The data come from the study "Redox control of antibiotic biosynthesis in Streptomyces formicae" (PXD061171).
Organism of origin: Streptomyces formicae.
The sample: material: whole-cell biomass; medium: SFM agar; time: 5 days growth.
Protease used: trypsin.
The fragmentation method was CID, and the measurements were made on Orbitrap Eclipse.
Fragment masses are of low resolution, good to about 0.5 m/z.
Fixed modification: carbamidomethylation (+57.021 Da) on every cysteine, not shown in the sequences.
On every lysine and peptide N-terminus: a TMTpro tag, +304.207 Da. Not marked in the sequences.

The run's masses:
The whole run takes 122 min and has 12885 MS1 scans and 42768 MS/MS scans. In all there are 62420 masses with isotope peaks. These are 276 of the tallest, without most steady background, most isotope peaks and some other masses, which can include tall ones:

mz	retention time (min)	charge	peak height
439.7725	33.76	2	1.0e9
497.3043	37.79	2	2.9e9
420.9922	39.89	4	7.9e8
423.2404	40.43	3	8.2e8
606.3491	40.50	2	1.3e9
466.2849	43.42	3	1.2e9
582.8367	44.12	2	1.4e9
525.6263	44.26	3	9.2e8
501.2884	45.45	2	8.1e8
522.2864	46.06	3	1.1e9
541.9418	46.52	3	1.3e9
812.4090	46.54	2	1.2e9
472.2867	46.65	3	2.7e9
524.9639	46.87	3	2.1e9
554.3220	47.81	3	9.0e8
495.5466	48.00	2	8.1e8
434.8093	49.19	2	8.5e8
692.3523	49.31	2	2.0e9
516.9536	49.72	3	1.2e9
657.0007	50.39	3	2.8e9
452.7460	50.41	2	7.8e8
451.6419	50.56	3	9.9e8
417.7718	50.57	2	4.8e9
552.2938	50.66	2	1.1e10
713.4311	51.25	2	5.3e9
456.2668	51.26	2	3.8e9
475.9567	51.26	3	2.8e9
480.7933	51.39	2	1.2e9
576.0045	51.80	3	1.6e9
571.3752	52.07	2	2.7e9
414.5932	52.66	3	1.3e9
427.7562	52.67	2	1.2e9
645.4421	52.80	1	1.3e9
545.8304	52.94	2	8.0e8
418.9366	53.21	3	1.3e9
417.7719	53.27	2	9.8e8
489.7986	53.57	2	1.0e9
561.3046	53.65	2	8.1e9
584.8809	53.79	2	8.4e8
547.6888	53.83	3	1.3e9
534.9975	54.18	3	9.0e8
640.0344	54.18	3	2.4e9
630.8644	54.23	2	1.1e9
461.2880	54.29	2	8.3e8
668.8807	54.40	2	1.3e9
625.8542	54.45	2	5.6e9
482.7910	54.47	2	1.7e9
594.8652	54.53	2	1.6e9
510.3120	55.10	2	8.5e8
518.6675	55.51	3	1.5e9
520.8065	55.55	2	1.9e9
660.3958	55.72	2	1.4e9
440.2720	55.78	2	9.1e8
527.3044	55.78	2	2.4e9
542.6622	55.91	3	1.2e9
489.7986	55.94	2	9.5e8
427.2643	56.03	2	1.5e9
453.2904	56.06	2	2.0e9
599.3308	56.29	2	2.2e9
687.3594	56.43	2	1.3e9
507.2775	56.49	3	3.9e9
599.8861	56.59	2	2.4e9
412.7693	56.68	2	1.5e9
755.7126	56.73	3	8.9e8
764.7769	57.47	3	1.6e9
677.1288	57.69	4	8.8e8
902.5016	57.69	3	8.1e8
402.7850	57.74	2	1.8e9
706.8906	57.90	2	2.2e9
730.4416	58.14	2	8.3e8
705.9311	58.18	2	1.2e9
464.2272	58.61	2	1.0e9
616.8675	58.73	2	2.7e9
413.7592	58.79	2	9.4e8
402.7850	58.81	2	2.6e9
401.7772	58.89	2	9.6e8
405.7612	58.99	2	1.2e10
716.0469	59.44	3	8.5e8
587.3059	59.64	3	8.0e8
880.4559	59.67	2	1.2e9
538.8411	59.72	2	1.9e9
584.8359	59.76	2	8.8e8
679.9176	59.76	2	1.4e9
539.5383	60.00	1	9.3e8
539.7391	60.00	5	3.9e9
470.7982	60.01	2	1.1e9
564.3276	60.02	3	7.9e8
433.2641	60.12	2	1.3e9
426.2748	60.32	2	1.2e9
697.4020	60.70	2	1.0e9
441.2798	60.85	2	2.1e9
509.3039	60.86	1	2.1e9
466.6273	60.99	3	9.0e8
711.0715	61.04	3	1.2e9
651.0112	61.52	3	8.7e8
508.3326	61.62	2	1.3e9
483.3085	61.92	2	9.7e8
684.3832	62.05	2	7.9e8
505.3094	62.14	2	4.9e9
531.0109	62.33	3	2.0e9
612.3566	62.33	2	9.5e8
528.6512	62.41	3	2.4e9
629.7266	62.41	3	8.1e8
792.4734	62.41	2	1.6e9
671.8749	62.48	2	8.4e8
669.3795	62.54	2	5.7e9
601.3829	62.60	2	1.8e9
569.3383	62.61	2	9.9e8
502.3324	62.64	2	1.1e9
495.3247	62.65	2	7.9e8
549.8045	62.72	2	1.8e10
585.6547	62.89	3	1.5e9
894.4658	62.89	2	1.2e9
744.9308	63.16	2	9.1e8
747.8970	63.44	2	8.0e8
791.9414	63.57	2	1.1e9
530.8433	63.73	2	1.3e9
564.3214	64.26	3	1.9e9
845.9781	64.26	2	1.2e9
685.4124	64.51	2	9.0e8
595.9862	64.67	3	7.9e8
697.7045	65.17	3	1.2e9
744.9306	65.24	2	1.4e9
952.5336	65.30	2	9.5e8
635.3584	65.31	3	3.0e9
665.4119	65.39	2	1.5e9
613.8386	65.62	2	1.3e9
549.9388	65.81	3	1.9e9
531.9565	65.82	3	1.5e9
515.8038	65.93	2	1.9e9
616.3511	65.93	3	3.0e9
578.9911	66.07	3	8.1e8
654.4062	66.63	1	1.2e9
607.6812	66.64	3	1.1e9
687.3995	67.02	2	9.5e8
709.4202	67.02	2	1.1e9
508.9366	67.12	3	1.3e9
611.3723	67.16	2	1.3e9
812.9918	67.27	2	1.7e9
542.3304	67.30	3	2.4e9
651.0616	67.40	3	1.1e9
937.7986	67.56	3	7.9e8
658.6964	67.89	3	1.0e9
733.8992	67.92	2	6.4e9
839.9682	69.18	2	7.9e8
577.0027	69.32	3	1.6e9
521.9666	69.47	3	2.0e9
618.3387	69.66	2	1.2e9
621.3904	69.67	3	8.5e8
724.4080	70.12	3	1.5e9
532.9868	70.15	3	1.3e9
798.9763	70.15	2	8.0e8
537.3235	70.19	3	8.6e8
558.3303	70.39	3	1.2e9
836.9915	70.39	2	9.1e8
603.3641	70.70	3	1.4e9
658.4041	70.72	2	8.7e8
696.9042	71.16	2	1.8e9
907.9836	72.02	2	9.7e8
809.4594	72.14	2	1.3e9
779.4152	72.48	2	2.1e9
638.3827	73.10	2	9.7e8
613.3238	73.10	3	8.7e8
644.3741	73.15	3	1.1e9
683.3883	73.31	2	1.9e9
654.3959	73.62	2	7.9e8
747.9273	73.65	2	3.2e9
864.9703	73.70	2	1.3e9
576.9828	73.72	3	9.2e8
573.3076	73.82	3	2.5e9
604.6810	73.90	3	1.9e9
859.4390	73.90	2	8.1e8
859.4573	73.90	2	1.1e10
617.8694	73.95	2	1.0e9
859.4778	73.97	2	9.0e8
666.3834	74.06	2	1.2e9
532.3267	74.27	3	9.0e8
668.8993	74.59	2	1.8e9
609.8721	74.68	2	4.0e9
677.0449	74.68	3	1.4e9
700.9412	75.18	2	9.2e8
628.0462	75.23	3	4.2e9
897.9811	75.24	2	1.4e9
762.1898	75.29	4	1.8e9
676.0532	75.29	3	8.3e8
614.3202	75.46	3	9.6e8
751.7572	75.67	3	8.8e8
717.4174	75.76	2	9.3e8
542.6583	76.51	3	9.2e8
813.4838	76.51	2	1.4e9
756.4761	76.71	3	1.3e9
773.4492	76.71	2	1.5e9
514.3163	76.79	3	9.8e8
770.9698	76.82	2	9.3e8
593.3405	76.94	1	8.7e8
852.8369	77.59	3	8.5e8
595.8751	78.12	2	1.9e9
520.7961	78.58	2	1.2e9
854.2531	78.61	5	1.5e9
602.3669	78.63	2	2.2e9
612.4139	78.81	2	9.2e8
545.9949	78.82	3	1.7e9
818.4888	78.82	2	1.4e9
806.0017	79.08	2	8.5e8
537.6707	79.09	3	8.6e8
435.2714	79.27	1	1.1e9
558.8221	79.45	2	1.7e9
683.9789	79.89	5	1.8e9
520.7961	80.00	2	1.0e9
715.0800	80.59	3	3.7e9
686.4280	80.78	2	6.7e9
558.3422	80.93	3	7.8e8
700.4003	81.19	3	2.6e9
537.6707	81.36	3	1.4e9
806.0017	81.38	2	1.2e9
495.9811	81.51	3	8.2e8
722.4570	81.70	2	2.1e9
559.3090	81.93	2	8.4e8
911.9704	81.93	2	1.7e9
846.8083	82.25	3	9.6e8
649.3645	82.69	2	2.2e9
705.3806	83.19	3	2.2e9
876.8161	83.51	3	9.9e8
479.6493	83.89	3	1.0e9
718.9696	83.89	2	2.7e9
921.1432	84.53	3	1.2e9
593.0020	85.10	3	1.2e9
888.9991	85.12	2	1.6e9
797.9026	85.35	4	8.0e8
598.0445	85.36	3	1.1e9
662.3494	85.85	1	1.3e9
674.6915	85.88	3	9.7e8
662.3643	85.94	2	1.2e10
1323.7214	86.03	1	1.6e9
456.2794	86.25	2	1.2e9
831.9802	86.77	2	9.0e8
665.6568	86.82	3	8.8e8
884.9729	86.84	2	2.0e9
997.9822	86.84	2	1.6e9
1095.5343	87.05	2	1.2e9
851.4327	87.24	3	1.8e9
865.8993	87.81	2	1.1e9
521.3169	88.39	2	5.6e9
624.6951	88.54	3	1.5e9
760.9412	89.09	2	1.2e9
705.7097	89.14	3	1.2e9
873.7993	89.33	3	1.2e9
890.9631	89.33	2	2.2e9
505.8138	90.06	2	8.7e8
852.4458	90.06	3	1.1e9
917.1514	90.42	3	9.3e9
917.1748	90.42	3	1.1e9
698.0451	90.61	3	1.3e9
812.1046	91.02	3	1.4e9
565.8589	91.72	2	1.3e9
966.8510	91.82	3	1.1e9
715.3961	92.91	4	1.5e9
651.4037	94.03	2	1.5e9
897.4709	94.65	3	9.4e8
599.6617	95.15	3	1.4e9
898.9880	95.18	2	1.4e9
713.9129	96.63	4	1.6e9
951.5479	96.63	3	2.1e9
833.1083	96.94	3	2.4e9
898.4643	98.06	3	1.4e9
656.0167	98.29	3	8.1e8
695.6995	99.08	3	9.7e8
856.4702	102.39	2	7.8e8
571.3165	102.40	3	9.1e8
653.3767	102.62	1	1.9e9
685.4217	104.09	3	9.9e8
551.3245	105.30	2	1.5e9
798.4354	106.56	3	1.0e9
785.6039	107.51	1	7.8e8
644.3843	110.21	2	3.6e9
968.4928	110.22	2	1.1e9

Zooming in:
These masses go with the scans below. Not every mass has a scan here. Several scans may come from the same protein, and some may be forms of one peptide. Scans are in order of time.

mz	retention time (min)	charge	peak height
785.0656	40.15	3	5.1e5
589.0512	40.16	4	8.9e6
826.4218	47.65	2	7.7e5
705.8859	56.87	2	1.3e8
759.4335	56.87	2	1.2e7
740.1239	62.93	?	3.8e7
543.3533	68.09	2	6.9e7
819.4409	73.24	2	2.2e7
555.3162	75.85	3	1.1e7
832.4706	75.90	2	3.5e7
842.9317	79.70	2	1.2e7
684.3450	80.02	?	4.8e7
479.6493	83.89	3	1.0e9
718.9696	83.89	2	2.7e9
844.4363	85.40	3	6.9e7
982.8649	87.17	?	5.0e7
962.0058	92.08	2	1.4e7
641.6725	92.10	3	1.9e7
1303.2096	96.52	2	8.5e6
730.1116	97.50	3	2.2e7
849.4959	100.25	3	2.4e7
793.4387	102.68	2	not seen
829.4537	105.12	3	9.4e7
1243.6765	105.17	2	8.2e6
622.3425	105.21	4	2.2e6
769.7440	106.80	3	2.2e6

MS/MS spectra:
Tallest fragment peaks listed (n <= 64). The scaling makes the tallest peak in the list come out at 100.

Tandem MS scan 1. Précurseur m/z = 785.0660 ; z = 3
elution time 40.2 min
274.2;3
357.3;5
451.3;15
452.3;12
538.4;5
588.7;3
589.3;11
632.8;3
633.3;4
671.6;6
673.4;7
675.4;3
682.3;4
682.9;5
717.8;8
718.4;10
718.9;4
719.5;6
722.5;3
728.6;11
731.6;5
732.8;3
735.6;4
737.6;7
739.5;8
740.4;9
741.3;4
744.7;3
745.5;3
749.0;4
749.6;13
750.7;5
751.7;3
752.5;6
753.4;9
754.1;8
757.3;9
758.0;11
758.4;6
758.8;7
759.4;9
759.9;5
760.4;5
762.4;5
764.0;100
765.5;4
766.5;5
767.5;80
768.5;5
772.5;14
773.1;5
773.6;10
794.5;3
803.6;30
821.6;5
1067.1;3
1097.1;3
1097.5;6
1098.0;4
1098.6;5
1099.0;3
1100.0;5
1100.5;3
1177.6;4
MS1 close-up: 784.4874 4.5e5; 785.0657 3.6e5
Plausible peptides:
1. NANSAYHDSVAM[Oxidation]PHSK	0.90
Fragment annotation: 451.3 y1, 538.4 y2, 589.3 b8^2 or y8^2, 632.8 b9^2, 675.4 y3, 745.5 b5-NH3, 762.4 b5, 772.5 y4, 1177.6 b8

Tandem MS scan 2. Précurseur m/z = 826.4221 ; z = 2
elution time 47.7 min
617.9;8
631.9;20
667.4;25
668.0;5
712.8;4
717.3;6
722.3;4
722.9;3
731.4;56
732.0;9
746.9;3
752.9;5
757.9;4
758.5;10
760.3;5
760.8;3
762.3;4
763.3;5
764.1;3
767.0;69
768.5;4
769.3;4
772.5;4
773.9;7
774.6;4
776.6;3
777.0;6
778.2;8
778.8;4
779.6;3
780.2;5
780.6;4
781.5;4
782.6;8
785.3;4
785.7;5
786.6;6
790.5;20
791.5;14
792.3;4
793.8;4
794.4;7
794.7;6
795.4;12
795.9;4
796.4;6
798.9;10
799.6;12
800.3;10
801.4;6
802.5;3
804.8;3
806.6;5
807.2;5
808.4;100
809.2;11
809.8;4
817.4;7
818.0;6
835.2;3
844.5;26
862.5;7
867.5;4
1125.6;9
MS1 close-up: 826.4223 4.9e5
Plausible peptides:
1. GIAAYSSGNHAQAT	0.98
Fragment annotation: 631.9 b10^2, 667.4 b11^2, 731.4 b12^2, 767.0 b13^2, 785.3 y8, 867.5 b6, 1125.6 b9

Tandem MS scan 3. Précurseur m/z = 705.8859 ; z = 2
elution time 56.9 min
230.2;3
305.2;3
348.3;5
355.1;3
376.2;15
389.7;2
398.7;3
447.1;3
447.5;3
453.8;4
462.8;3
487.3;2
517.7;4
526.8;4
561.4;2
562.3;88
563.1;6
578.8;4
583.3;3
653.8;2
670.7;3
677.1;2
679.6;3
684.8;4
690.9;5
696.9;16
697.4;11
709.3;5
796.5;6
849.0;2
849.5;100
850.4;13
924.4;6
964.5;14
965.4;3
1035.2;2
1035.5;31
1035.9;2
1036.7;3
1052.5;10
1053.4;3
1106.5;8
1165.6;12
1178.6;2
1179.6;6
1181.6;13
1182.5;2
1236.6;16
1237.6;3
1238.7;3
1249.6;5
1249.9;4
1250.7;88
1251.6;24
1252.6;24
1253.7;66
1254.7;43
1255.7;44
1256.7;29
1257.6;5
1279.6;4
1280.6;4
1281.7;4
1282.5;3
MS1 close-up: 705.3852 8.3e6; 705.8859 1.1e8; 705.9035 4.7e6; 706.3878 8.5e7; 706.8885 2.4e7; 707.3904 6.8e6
Plausible peptides:
1. AADFSQQIAR	0.99
Fragment annotation: 348.3 a1, 376.2 b1, 487.3 y4, 562.3 b3, 563.1 b3 iso1, 696.9 precursor-H2O^2, 709.3 b4, 796.5 b5, 849.5 y7, 850.4 y7 iso1, 924.4 b6, 964.5 y8, 965.4 y8 iso1, 1035.5 y9, 1052.5 b7, 1053.4 b7 iso1, 1165.6 b8, 1236.6 b9, 1237.6 b9 iso1

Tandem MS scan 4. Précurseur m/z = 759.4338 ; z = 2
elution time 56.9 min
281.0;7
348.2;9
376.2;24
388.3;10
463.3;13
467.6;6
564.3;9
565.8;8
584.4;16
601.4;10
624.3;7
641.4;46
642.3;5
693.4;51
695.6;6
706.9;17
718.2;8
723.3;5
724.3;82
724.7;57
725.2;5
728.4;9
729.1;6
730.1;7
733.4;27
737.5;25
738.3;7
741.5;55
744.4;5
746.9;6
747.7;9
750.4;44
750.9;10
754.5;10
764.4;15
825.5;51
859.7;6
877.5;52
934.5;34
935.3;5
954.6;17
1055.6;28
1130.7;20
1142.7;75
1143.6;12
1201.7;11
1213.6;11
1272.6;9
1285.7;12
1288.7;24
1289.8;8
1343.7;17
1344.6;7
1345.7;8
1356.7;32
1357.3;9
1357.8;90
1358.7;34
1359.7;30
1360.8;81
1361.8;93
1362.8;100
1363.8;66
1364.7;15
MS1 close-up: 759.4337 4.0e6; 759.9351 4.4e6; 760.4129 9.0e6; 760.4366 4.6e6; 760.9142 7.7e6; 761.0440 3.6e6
Plausible peptides:
1. ASTEALGPVAAAR	0.99
Fragment annotation: 348.2 a1, 376.2 b1, 388.3 y4, 463.3 b2, 564.3 b3, 584.4 y6, 624.3 y7-NH3, 641.4 y7, 642.3 y7 iso1, 693.4 b4, 737.5 y8-NH3, 750.4 precursor-H2O^2, 754.5 y8, 764.4 b5, 825.5 y9, 877.5 b6, 934.5 b7, 954.6 y10, 1055.6 y11, 1130.7 b9, 1142.7 y12, 1143.6 y12 iso1, 1201.7 b10, 1272.6 b11, 1343.7 b12, 1344.6 b12 iso1

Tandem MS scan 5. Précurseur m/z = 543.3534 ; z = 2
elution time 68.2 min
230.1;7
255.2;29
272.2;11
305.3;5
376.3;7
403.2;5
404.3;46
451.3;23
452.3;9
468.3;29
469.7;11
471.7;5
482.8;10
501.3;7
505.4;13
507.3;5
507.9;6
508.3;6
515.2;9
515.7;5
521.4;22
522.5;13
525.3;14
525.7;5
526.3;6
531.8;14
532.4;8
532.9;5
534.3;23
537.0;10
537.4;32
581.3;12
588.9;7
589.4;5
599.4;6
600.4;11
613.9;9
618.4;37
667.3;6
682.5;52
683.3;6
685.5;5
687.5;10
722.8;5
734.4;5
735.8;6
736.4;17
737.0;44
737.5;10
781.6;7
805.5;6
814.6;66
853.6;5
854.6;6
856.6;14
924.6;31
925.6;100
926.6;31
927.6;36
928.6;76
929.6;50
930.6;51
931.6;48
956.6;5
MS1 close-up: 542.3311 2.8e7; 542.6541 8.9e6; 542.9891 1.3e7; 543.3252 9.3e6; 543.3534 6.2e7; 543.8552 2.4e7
Plausible peptides:
1. VTIPVPR	0.90
Fragment annotation: 255.2 y2-NH3, 272.2 y2, 376.3 a1, 404.3 b1, 451.3 y4-NH3, 452.3 y4-NH3 iso1, 468.3 y4, 505.4 b2, 534.3 precursor-H2O^2, 581.3 y5, 600.4 b3-H2O, 618.4 b3, 682.5 y6, 683.3 y6 iso1, 687.5 a4, 814.6 b5

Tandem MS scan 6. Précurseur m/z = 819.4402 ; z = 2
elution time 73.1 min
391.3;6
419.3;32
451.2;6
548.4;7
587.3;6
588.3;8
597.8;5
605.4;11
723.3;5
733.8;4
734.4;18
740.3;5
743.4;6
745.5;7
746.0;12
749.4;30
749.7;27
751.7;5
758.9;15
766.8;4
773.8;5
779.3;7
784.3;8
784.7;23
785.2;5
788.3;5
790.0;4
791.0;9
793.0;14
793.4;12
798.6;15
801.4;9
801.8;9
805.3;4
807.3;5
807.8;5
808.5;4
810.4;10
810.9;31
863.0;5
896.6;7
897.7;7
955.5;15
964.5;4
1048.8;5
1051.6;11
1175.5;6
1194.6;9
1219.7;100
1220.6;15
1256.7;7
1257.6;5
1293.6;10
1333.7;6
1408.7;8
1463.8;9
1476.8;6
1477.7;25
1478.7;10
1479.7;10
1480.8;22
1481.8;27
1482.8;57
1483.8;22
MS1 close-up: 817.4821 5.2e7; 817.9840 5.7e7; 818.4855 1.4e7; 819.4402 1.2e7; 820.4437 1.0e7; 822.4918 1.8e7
Plausible peptides:
1. NPASFCNVVGLR	0.98
Fragment annotation: 391.3 a1, 419.3 b1, 587.3 b3, 793.4 a5, 810.4 precursor-H2O^2, 1051.6 y9, 1194.6 b8, 1219.7 y11, 1220.6 y11 iso1, 1293.6 b9, 1333.7 b10-NH3, 1463.8 b11

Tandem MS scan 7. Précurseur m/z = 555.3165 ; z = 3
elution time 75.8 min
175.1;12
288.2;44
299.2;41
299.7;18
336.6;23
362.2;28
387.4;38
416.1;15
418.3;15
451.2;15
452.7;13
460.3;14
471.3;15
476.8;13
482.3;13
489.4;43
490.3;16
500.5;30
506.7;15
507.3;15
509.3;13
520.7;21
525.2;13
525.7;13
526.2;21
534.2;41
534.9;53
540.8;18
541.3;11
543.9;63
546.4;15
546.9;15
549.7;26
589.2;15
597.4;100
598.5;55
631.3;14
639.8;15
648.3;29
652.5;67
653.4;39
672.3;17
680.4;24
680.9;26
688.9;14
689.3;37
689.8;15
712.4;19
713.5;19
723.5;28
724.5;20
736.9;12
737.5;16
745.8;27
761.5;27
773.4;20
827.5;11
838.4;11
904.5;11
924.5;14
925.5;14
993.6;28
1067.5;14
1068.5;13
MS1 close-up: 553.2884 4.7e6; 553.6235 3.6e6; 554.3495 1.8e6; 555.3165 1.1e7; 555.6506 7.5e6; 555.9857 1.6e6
Plausible peptides:
1. IAYADNDPIVLR	0.99
Fragment annotation: 175.1 y1, 288.2 y2, 299.2 y5^2, 387.4 y3, 418.3 b1, 471.3 y8^2 or b2-H2O, 476.8 b6^2, 489.4 b2, 490.3 b2 iso1, 500.5 y4, 534.2 b7^2, 549.7 precursor-H2O^3, 597.4 y5, 652.5 b3, 689.3 b10^2, 712.4 y6, 723.5 b4, 924.5 y8-NH3 or a6, 1067.5 b7

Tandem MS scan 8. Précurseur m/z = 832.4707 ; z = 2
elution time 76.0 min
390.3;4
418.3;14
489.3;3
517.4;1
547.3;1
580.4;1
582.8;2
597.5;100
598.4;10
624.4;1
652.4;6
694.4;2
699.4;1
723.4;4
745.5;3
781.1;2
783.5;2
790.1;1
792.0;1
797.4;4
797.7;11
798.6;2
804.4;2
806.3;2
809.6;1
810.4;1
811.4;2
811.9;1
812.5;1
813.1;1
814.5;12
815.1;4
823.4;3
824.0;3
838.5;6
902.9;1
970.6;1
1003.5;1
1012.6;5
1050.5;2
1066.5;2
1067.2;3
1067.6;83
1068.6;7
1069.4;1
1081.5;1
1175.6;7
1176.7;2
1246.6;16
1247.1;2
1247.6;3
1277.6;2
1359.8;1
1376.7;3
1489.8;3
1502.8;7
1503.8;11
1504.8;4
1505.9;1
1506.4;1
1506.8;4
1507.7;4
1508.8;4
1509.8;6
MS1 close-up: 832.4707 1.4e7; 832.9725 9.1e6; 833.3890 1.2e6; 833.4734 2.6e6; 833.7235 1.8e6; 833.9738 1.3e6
The same neutral mass as scan 7, in a different charge state and at about the same time. The peaks in common include scan 7's b1, b2, b3, b4, b7 and y5.
Plausible peptides:
1. IAYADNDPIVLR	0.99
Fragment annotation: 390.3 a1, 418.3 b1, 489.3 b2, 597.5 y5, 598.4 y5 iso1, 652.4 b3, 723.4 b4, 823.4 precursor-H2O^2, 838.5 b5, 1012.6 y9, 1050.5 b7-NH3, 1067.6 b7, 1068.6 b7 iso1, 1175.6 y10, 1176.7 y10 iso1, 1246.6 y11, 1277.6 b9, 1376.7 b10, 1489.8 b11

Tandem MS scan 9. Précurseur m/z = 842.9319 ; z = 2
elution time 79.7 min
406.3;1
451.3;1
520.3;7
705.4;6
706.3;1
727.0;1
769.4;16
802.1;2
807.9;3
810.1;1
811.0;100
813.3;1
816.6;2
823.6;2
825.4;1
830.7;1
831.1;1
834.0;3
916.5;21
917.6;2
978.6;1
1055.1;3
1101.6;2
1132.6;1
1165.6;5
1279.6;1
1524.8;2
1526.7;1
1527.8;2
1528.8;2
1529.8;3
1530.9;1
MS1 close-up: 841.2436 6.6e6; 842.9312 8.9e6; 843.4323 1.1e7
Plausible peptides:
1. TM[Oxidation]TDPIADMLTR	0.90
Fragment annotation: 406.3 b1, 520.3 y4, 769.4 b4, 834.0 precursor-H2O^2, 916.5 y8, 917.6 y8 iso1, 1165.6 b8

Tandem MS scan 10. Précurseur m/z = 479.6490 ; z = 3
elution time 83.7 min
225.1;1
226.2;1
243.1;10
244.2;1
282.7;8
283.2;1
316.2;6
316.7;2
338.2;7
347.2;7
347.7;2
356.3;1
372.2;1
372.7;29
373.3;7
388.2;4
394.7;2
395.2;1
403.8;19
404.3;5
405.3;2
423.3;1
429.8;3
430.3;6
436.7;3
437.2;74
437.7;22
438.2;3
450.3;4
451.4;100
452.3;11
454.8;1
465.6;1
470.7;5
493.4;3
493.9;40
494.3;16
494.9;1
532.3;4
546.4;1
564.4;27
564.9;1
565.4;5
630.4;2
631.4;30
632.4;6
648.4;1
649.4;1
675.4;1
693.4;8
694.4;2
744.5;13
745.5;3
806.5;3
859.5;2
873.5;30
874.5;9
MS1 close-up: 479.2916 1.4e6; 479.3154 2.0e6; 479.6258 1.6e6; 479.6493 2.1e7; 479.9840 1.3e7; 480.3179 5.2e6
Plausible peptides:
1. NLVLELK	0.99
Fragment annotation: 282.7 y2^2, 347.2 y3^2, 372.7 b4^2, 403.8 y4^2, 437.2 b5^2, 451.4 y1, 452.3 y1 iso1, 493.9 b6^2, 532.3 b2, 564.4 y2, 631.4 b3, 632.4 b3 iso1, 693.4 y3, 694.4 y3 iso1, 744.5 b4, 745.5 b4 iso1, 806.5 y4, 873.5 b5, 874.5 b5 iso1

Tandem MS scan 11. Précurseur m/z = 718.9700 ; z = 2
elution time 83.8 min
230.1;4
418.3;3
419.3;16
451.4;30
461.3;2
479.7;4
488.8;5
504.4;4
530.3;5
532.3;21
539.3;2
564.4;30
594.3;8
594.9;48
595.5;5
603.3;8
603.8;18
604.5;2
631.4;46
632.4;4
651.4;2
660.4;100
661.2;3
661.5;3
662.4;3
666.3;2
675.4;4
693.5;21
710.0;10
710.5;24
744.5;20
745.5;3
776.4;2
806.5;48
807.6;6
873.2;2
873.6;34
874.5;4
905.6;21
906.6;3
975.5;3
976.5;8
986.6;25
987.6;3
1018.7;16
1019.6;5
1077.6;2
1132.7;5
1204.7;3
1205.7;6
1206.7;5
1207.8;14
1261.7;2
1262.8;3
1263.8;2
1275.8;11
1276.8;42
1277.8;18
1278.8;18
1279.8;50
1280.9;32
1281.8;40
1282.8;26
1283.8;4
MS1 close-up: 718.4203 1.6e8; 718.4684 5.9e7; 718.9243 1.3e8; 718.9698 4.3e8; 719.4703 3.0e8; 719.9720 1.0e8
Same neutral mass as scan 10, at another charge and at about the same time. The peaks in common include that scan's b2, b3, b4, b5, y1, y2, y3 and y4.
Plausible peptides:
1. NLVLELK	0.99
Fragment annotation: 419.3 b1, 451.4 y1, 504.4 a2, 532.3 b2, 564.4 y2, 631.4 b3, 632.4 b3 iso1, 675.4 y3-H2O, 693.5 y3, 710.0 precursor-H2O^2, 744.5 b4, 745.5 b4 iso1, 806.5 y4, 807.6 y4 iso1, 873.6 b5, 874.5 b5 iso1, 905.6 y5, 906.6 y5 iso1, 986.6 b6, 987.6 b6 iso1, 1018.7 y6, 1019.6 y6 iso1

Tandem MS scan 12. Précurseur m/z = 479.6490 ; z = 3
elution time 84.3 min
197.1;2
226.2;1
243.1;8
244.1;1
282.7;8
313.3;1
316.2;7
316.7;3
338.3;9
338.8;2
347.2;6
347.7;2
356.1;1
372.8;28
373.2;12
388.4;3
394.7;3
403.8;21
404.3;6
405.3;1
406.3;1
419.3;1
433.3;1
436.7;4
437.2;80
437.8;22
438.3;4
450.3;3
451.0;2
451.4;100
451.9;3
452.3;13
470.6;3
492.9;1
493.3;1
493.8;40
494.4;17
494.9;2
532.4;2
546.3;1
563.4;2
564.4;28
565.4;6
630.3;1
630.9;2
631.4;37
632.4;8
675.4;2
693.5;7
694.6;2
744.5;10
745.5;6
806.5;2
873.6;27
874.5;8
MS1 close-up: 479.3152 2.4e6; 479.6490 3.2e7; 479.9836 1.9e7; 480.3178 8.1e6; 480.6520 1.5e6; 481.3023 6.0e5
Same precursor as scan 10. The peaks in common include that scan's b6^2, y1, y2, y2^2, y3, y3^2, y4 and y4^2.
Plausible peptides:
1. NLVLELK	0.99
Fragment annotation: 282.7 y2^2, 347.2 y3^2, 372.8 b4^2, 403.8 y4^2, 437.2 b5^2, 451.4 y1, 493.8 b6^2, 532.4 b2, 564.4 y2, 565.4 y2 iso1, 631.4 b3, 632.4 b3 iso1, 693.5 y3, 694.6 y3 iso1, 744.5 b4, 745.5 b4 iso1, 806.5 y4, 873.6 b5, 874.5 b5 iso1

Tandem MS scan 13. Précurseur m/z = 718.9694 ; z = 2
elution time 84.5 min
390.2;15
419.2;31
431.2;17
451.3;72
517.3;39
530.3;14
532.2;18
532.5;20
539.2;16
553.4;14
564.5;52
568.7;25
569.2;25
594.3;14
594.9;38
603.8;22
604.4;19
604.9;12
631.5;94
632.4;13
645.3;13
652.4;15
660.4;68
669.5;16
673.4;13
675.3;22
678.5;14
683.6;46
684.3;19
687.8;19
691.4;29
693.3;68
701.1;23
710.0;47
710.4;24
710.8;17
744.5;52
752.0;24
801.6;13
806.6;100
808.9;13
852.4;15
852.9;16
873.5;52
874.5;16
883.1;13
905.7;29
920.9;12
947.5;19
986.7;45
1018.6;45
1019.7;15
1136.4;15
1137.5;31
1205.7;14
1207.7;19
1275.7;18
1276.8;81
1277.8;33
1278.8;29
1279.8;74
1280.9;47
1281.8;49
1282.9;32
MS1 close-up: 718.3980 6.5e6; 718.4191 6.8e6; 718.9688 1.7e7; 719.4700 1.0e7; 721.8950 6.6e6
The same neutral mass as scan 10, at another charge. Shared peaks include scan 10's b2, b3, b4, b5, y1, y2 and y4.
Plausible peptides:
1. NLVLELK	0.99
Fragment annotation: 419.2 b1, 451.3 y1, 532.2 b2, 564.5 y2, 631.5 b3, 632.4 b3 iso1, 710.0 precursor-H2O^2, 744.5 b4, 806.6 y4, 873.5 b5, 874.5 b5 iso1, 905.7 y5, 986.7 b6, 1018.6 y6, 1019.7 y6 iso1

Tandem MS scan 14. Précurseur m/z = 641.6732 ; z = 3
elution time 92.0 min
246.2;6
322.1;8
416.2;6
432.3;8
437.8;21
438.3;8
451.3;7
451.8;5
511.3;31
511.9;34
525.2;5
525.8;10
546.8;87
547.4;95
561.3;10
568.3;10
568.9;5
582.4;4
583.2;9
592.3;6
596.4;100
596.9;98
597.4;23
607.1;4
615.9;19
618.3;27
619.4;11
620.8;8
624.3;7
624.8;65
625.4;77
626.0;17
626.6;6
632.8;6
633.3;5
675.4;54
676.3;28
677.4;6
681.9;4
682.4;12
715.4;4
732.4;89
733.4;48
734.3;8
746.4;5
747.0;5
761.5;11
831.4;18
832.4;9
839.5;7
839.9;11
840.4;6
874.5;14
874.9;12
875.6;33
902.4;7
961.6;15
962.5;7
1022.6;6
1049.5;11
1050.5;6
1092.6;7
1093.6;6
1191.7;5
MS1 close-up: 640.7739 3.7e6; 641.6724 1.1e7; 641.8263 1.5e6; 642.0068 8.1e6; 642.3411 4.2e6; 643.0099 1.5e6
Plausible peptides:
1. VGNWIFAVGGGEDAAR	0.99
Fragment annotation: 246.2 y2, 416.2 y9^2, 432.3 y4, 437.8 b5^2, 451.8 y10^2, 511.3 b6^2, 525.2 y11^2, 546.8 b7^2, 547.4 a3, 561.3 y5, 596.4 b8^2, 615.9 b9-H2O^2, 618.3 y6, 619.4 y6 iso1, 624.8 b9^2, 675.4 y7, 676.3 y7 iso1, 681.9 b11^2, 732.4 y8, 733.4 y8 iso1, 746.4 b12^2, 761.5 b4, 831.4 y9, 832.4 y9 iso1, 839.5 b14^2, 874.5 b5, 874.9 b15^2, 902.4 y10, 1049.5 y11, 1050.5 y11 iso1, 1092.6 b7, 1191.7 b8

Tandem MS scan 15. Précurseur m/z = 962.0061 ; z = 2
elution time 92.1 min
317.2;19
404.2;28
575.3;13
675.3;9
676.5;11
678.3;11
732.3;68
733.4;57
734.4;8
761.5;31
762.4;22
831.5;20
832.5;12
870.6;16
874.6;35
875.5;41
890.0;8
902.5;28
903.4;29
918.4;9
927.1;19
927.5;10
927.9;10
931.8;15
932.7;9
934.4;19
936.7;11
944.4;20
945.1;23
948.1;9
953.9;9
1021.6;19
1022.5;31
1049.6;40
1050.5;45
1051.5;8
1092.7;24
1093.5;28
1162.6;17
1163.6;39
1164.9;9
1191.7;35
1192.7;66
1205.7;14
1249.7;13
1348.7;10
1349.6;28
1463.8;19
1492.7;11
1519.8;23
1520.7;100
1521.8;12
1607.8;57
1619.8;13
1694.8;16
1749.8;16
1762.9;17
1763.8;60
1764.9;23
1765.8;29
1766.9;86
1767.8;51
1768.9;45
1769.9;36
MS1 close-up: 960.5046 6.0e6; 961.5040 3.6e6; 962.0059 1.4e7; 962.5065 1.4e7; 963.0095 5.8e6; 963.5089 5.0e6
Same neutral mass as scan 14, in a different charge state and at about the same time. The peaks in common include that scan's b5, b7, b8, y7, y8, y9, y10 and y11.
Plausible peptides:
1. VGNWIFAVGGGEDAAR	0.99
Fragment annotation: 317.2 y3, 404.2 b1, 575.3 b3, 675.3 y7, 732.3 y8, 761.5 b4, 831.5 y9, 832.5 y9 iso1, 874.6 b5, 902.5 y10, 1021.6 b6, 1049.6 y11, 1092.7 b7, 1162.6 y12, 1191.7 b8, 1348.7 y13, 1519.8 y15

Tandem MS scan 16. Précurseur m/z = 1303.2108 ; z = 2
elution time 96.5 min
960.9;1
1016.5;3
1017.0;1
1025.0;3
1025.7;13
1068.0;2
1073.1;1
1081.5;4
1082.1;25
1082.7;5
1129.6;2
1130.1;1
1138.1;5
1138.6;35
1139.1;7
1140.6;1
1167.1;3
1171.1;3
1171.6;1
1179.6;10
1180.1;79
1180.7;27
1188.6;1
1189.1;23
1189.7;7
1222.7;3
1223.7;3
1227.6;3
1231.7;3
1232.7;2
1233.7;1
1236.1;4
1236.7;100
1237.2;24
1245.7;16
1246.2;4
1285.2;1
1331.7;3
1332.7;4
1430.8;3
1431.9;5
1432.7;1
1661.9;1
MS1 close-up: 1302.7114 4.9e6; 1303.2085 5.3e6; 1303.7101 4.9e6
Plausible peptides:
1. TAQFEHTLVVTETGTEILTLP isolated at M+1	0.80
Fragment annotation: 1082.1 b17^2, 1179.6 b19-H2O^2, 1189.1 b19^2, 1331.7 b9, 1430.8 b10

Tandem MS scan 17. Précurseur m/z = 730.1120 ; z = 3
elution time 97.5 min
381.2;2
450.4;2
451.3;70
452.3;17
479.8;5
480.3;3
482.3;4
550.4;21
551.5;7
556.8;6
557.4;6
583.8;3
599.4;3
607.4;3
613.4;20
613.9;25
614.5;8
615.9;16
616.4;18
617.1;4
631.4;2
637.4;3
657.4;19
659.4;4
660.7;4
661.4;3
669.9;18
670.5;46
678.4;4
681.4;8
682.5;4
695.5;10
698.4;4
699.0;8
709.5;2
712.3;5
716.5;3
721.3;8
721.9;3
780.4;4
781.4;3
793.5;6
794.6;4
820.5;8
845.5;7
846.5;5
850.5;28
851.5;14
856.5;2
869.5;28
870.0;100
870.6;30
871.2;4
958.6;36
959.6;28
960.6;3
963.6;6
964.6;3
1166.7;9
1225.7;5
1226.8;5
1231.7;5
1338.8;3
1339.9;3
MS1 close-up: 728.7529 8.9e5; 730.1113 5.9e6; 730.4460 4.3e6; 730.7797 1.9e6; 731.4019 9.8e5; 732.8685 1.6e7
Plausible peptides:
1. QLLGELPGLIGDQVK	0.99
Fragment annotation: 451.3 y1, 452.3 y1 iso1, 482.3 y6^2, 550.4 y2, 551.5 y2 iso1, 613.4 b9^2, 615.9 y9^2, 631.4 a3, 659.4 b3, 669.9 b10^2, 678.4 y3, 716.5 b4, 793.5 y4, 845.5 b5, 850.5 y5, 851.5 y5 iso1, 869.5 b14^2, 958.6 b6, 959.6 b6 iso1, 963.6 y6, 964.6 y6 iso1, 1225.7 b9, 1226.8 b9 iso1, 1338.8 b10, 1339.9 b10 iso1

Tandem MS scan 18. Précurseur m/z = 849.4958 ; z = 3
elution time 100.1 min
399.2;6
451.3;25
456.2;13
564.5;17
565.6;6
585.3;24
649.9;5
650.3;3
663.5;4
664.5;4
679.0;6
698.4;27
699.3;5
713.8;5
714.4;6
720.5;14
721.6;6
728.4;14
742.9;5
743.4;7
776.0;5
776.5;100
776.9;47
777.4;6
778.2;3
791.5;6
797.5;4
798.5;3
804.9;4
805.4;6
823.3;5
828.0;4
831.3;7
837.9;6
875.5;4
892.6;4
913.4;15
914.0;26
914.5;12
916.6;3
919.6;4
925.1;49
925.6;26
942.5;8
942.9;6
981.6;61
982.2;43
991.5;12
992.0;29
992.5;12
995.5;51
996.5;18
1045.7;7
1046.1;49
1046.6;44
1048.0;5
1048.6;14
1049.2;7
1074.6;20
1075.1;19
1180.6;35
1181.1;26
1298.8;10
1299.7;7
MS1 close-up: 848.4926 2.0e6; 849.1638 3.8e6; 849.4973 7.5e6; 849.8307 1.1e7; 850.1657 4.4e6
Plausible peptides:
1. FIVLDGLGKPTVLEGPDPA	0.99
Fragment annotation: 399.2 y4, 456.2 y5, 585.3 y6, 698.4 y7, 699.3 y7 iso1, 714.4 y11^2, 742.9 y12^2, 776.5 b9^2, 797.5 y8, 828.0 y14^2, 892.6 b5, 925.1 b12^2, 942.5 y16^2, 981.6 b13^2, 992.0 y17^2, 995.5 y10, 996.5 y10 iso1, 1046.1 b14^2, 1048.6 y18^2, 1074.6 b15^2, 1180.6 b17^2

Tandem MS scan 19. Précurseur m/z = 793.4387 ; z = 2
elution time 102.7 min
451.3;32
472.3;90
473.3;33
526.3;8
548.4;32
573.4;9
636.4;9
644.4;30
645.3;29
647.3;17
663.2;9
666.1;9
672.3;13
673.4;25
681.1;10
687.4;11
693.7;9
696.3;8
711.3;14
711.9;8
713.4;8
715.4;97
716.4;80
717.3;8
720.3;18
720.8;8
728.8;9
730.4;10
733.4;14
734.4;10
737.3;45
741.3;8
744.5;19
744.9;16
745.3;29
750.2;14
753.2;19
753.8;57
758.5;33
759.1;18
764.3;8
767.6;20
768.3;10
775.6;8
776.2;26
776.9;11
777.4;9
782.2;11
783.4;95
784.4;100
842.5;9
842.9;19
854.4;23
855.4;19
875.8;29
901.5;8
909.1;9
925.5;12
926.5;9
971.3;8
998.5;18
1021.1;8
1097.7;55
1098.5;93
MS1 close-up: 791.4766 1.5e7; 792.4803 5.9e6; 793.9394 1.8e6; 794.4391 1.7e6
Plausible peptides: unassigned

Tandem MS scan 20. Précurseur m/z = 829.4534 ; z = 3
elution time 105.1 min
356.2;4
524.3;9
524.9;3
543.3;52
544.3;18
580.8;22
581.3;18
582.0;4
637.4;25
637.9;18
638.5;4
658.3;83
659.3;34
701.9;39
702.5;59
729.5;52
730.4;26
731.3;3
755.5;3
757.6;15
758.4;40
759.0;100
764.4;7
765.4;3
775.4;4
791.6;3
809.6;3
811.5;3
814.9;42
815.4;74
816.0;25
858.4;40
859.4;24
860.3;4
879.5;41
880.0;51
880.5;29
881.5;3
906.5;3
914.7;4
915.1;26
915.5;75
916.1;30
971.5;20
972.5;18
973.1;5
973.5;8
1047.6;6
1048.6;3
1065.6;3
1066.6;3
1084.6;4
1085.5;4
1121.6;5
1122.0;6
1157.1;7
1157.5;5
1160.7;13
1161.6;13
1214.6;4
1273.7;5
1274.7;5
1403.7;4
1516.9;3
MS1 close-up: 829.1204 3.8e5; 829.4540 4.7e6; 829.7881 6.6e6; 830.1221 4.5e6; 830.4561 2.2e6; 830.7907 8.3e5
Plausible peptides:
1. AGFIADPAILELIEADPEAAR	0.99
Fragment annotation: 524.3 b8^2, 543.3 y5, 544.3 y5 iso1, 580.8 b9^2, 637.4 b10^2, 658.3 y6, 659.3 y6 iso1, 701.9 b11^2, 729.5 y7, 730.4 y7 iso1, 758.4 b12^2, 764.4 b5, 765.4 b5 iso1, 815.4 b13^2, 858.4 y8, 859.4 y8 iso1, 879.5 b6, 880.0 b14^2, 915.5 b15^2, 971.5 y9, 1084.6 y10, 1160.7 b9, 1273.7 b10, 1274.7 b10 iso1

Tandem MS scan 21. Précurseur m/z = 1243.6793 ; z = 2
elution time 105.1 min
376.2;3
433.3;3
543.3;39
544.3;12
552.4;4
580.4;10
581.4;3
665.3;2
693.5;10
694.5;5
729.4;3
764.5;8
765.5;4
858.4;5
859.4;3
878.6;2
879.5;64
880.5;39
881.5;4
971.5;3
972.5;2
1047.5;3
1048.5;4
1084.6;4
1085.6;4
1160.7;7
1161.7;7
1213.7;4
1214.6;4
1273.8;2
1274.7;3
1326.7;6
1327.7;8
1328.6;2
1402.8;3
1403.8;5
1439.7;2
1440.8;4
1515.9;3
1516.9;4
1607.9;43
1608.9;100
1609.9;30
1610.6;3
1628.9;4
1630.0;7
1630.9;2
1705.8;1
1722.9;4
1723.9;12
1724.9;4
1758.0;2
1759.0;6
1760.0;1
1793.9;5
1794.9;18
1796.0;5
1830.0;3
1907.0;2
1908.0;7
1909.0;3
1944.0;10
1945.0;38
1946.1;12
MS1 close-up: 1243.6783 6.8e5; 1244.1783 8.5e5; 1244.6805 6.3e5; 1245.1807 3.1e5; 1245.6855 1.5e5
Same neutral mass as scan 20, at another charge and at about the same time. The peaks in common include that scan's b6, b9, b10, y5, y7, y8, y9 and y10.
Plausible peptides:
1. AGFIADPAILELIEADPEAAR	0.99
Fragment annotation: 376.2 b1, 433.3 b2, 543.3 y5, 544.3 y5 iso1, 552.4 a3, 580.4 b3, 581.4 b3 iso1, 693.5 b4, 694.5 b4 iso1, 729.4 y7, 764.5 b5, 765.5 b5 iso1, 858.4 y8, 859.4 y8 iso1, 879.5 b6, 880.5 b6 iso1, 971.5 y9, 972.5 y9 iso1, 1047.5 b8, 1084.6 y10, 1160.7 b9, 1213.7 y11, 1273.8 b10, 1326.7 y12, 1402.8 b11, 1515.9 b12, 1607.9 y15, 1628.9 b13, 1722.9 y16, 1758.0 b14, 1793.9 y17, 1944.0 b16

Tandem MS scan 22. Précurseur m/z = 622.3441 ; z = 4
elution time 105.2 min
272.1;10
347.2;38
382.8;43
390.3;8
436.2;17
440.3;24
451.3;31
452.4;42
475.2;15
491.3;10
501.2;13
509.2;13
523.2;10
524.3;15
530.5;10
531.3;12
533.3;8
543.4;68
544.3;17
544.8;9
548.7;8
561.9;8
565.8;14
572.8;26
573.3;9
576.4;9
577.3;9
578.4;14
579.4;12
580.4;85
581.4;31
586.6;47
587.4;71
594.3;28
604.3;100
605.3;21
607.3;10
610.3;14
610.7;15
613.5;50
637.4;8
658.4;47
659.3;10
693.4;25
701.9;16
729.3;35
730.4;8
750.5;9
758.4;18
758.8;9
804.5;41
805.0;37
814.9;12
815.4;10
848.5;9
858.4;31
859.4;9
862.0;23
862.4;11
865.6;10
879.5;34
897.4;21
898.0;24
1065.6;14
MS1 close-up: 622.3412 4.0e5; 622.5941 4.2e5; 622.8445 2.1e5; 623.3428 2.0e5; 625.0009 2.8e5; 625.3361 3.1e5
Same neutral mass as scan 21, at another charge and at about the same time. The peaks in common include scan 21's b3, y5, y7 and y8.
Plausible peptides:
1. AGFIADPAILELIEADPEAAR	0.90
Fragment annotation: 272.1 y5^2, 543.4 y5, 544.3 y5 iso1, 580.4 b3, 581.4 b3 iso1, 607.3 y11^2, 637.4 b10^2, 658.4 y6, 659.3 y6 iso1, 701.9 b11^2, 729.3 y7, 730.4 y7 iso1, 758.4 b12^2, 804.5 y15^2, 814.9 b13^2, 858.4 y8, 859.4 y8 iso1, 862.0 y16^2, 879.5 b6 or b14^2, 897.4 y17^2

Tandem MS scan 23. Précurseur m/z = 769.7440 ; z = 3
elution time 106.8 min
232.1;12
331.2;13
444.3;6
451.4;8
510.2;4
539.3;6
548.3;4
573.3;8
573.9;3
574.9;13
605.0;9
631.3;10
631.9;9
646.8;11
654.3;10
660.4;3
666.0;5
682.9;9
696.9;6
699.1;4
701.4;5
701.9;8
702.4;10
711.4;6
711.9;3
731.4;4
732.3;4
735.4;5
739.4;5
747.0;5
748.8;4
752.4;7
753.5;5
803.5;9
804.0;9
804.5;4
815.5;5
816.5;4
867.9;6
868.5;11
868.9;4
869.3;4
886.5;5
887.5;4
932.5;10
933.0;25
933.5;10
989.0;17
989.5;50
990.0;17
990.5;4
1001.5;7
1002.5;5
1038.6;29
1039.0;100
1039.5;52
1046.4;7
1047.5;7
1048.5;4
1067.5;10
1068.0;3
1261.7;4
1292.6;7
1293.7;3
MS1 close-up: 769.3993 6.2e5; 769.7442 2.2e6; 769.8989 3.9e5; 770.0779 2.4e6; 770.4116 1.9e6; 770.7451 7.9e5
Plausible peptides:
1. VAGSLTDAELCALEELVGR	0.90
Fragment annotation: 232.1 y2, 331.2 y3, 444.3 y4, 573.3 y5, 574.9 b9^2, 631.3 b10^2, 702.4 y6, 711.4 b11^2, 747.0 b12^2, 803.5 b13^2, 867.9 b14^2, 886.5 y8, 932.5 b15^2, 989.0 b16^2, 1001.5 b8-H2O, 1002.5 b8-H2O iso1, 1039.0 b17^2, 1046.4 y9, 1067.5 b18^2, 1261.7 b10

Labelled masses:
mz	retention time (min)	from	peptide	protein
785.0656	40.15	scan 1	NANSAYHDSVAM[Oxidation]PHSK	rpsH
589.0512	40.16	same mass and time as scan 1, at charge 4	NANSAYHDSVAM[Oxidation]PHSK	rpsH
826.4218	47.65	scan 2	GIAAYSSGNHAQAT	threonine ammonia-lyase (A0A291Q3D2)
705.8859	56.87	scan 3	AADFSQQIAR	Putative Adenosine kinase (A0A291Q602)
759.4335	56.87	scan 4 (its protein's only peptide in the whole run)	ASTEALGPVAAAR	Nitroreductase (A0A291Q2R2) (rests on one peptide)
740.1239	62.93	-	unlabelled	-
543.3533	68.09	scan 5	VTIPVPR	threonine ammonia-lyase (A0A291Q3D2)
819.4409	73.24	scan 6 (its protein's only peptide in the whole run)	NPASFCNVVGLR	Aspartyl-tRNA(Asn) amidotransferase subunit A, Glutamyl-tRNA(Gln) amidotransferase subunit A (A0A291QER3) (rests on one peptide)
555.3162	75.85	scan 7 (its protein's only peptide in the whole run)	IAYADNDPIVLR	SAM-dependent methyltransferase (A0A291Q2J1) (rests on one peptide)
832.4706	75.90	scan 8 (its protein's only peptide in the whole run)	IAYADNDPIVLR	SAM-dependent methyltransferase (A0A291Q2J1) (rests on one peptide)
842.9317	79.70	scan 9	TM[Oxidation]TDPIADMLTR	rpsH
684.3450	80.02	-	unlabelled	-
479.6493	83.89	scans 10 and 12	NLVLELK	rpsH
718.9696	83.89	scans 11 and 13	NLVLELK	rpsH
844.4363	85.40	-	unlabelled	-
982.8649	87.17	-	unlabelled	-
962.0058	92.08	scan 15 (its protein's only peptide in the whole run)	VGNWIFAVGGGEDAAR	Xylose transport system permease protein XylH (A0A291QJM8) (rests on one peptide)
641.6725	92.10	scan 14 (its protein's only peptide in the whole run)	VGNWIFAVGGGEDAAR	Xylose transport system permease protein XylH (A0A291QJM8) (rests on one peptide)
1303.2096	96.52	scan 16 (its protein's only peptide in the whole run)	TAQFEHTLVVTETGTEILTLP isolated at M+1 (uncertain)	map, if the peptide is right (rests on one peptide)
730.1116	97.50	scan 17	QLLGELPGLIGDQVK	aroB
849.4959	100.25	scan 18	FIVLDGLGKPTVLEGPDPA	aroB
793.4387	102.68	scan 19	unlabelled	-
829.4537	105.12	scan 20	AGFIADPAILELIEADPEAAR	aroB
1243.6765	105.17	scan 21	AGFIADPAILELIEADPEAAR	aroB
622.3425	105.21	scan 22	AGFIADPAILELIEADPEAAR	aroB
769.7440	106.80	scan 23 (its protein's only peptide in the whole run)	VAGSLTDAELCALEELVGR	Putative GntR-family transcriptional regulator (A0A291Q7F1) (rests on one peptide)

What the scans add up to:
- Scans 1, 9, 10, 11, 12 and 13: 3 peptides of Small ribosomal subunit protein uS8 (rpsH, A0A291QE98). These scans cover residues 2-13, 16-31 and 59-65 of its 132 residues.
- Scans 2 and 5: 2 peptides of threonine ammonia-lyase (KY5_0977, A0A291Q3D2). These scans cover residues 75-88 and 224-230 of its 327 residues.
- Scans 17, 18, 20, 21 and 22: 3 peptides of 3-dehydroquinate synthase (aroB, A0A291Q465). These scans cover residues 28-42, 194-214 and 336-354 of its 365 residues.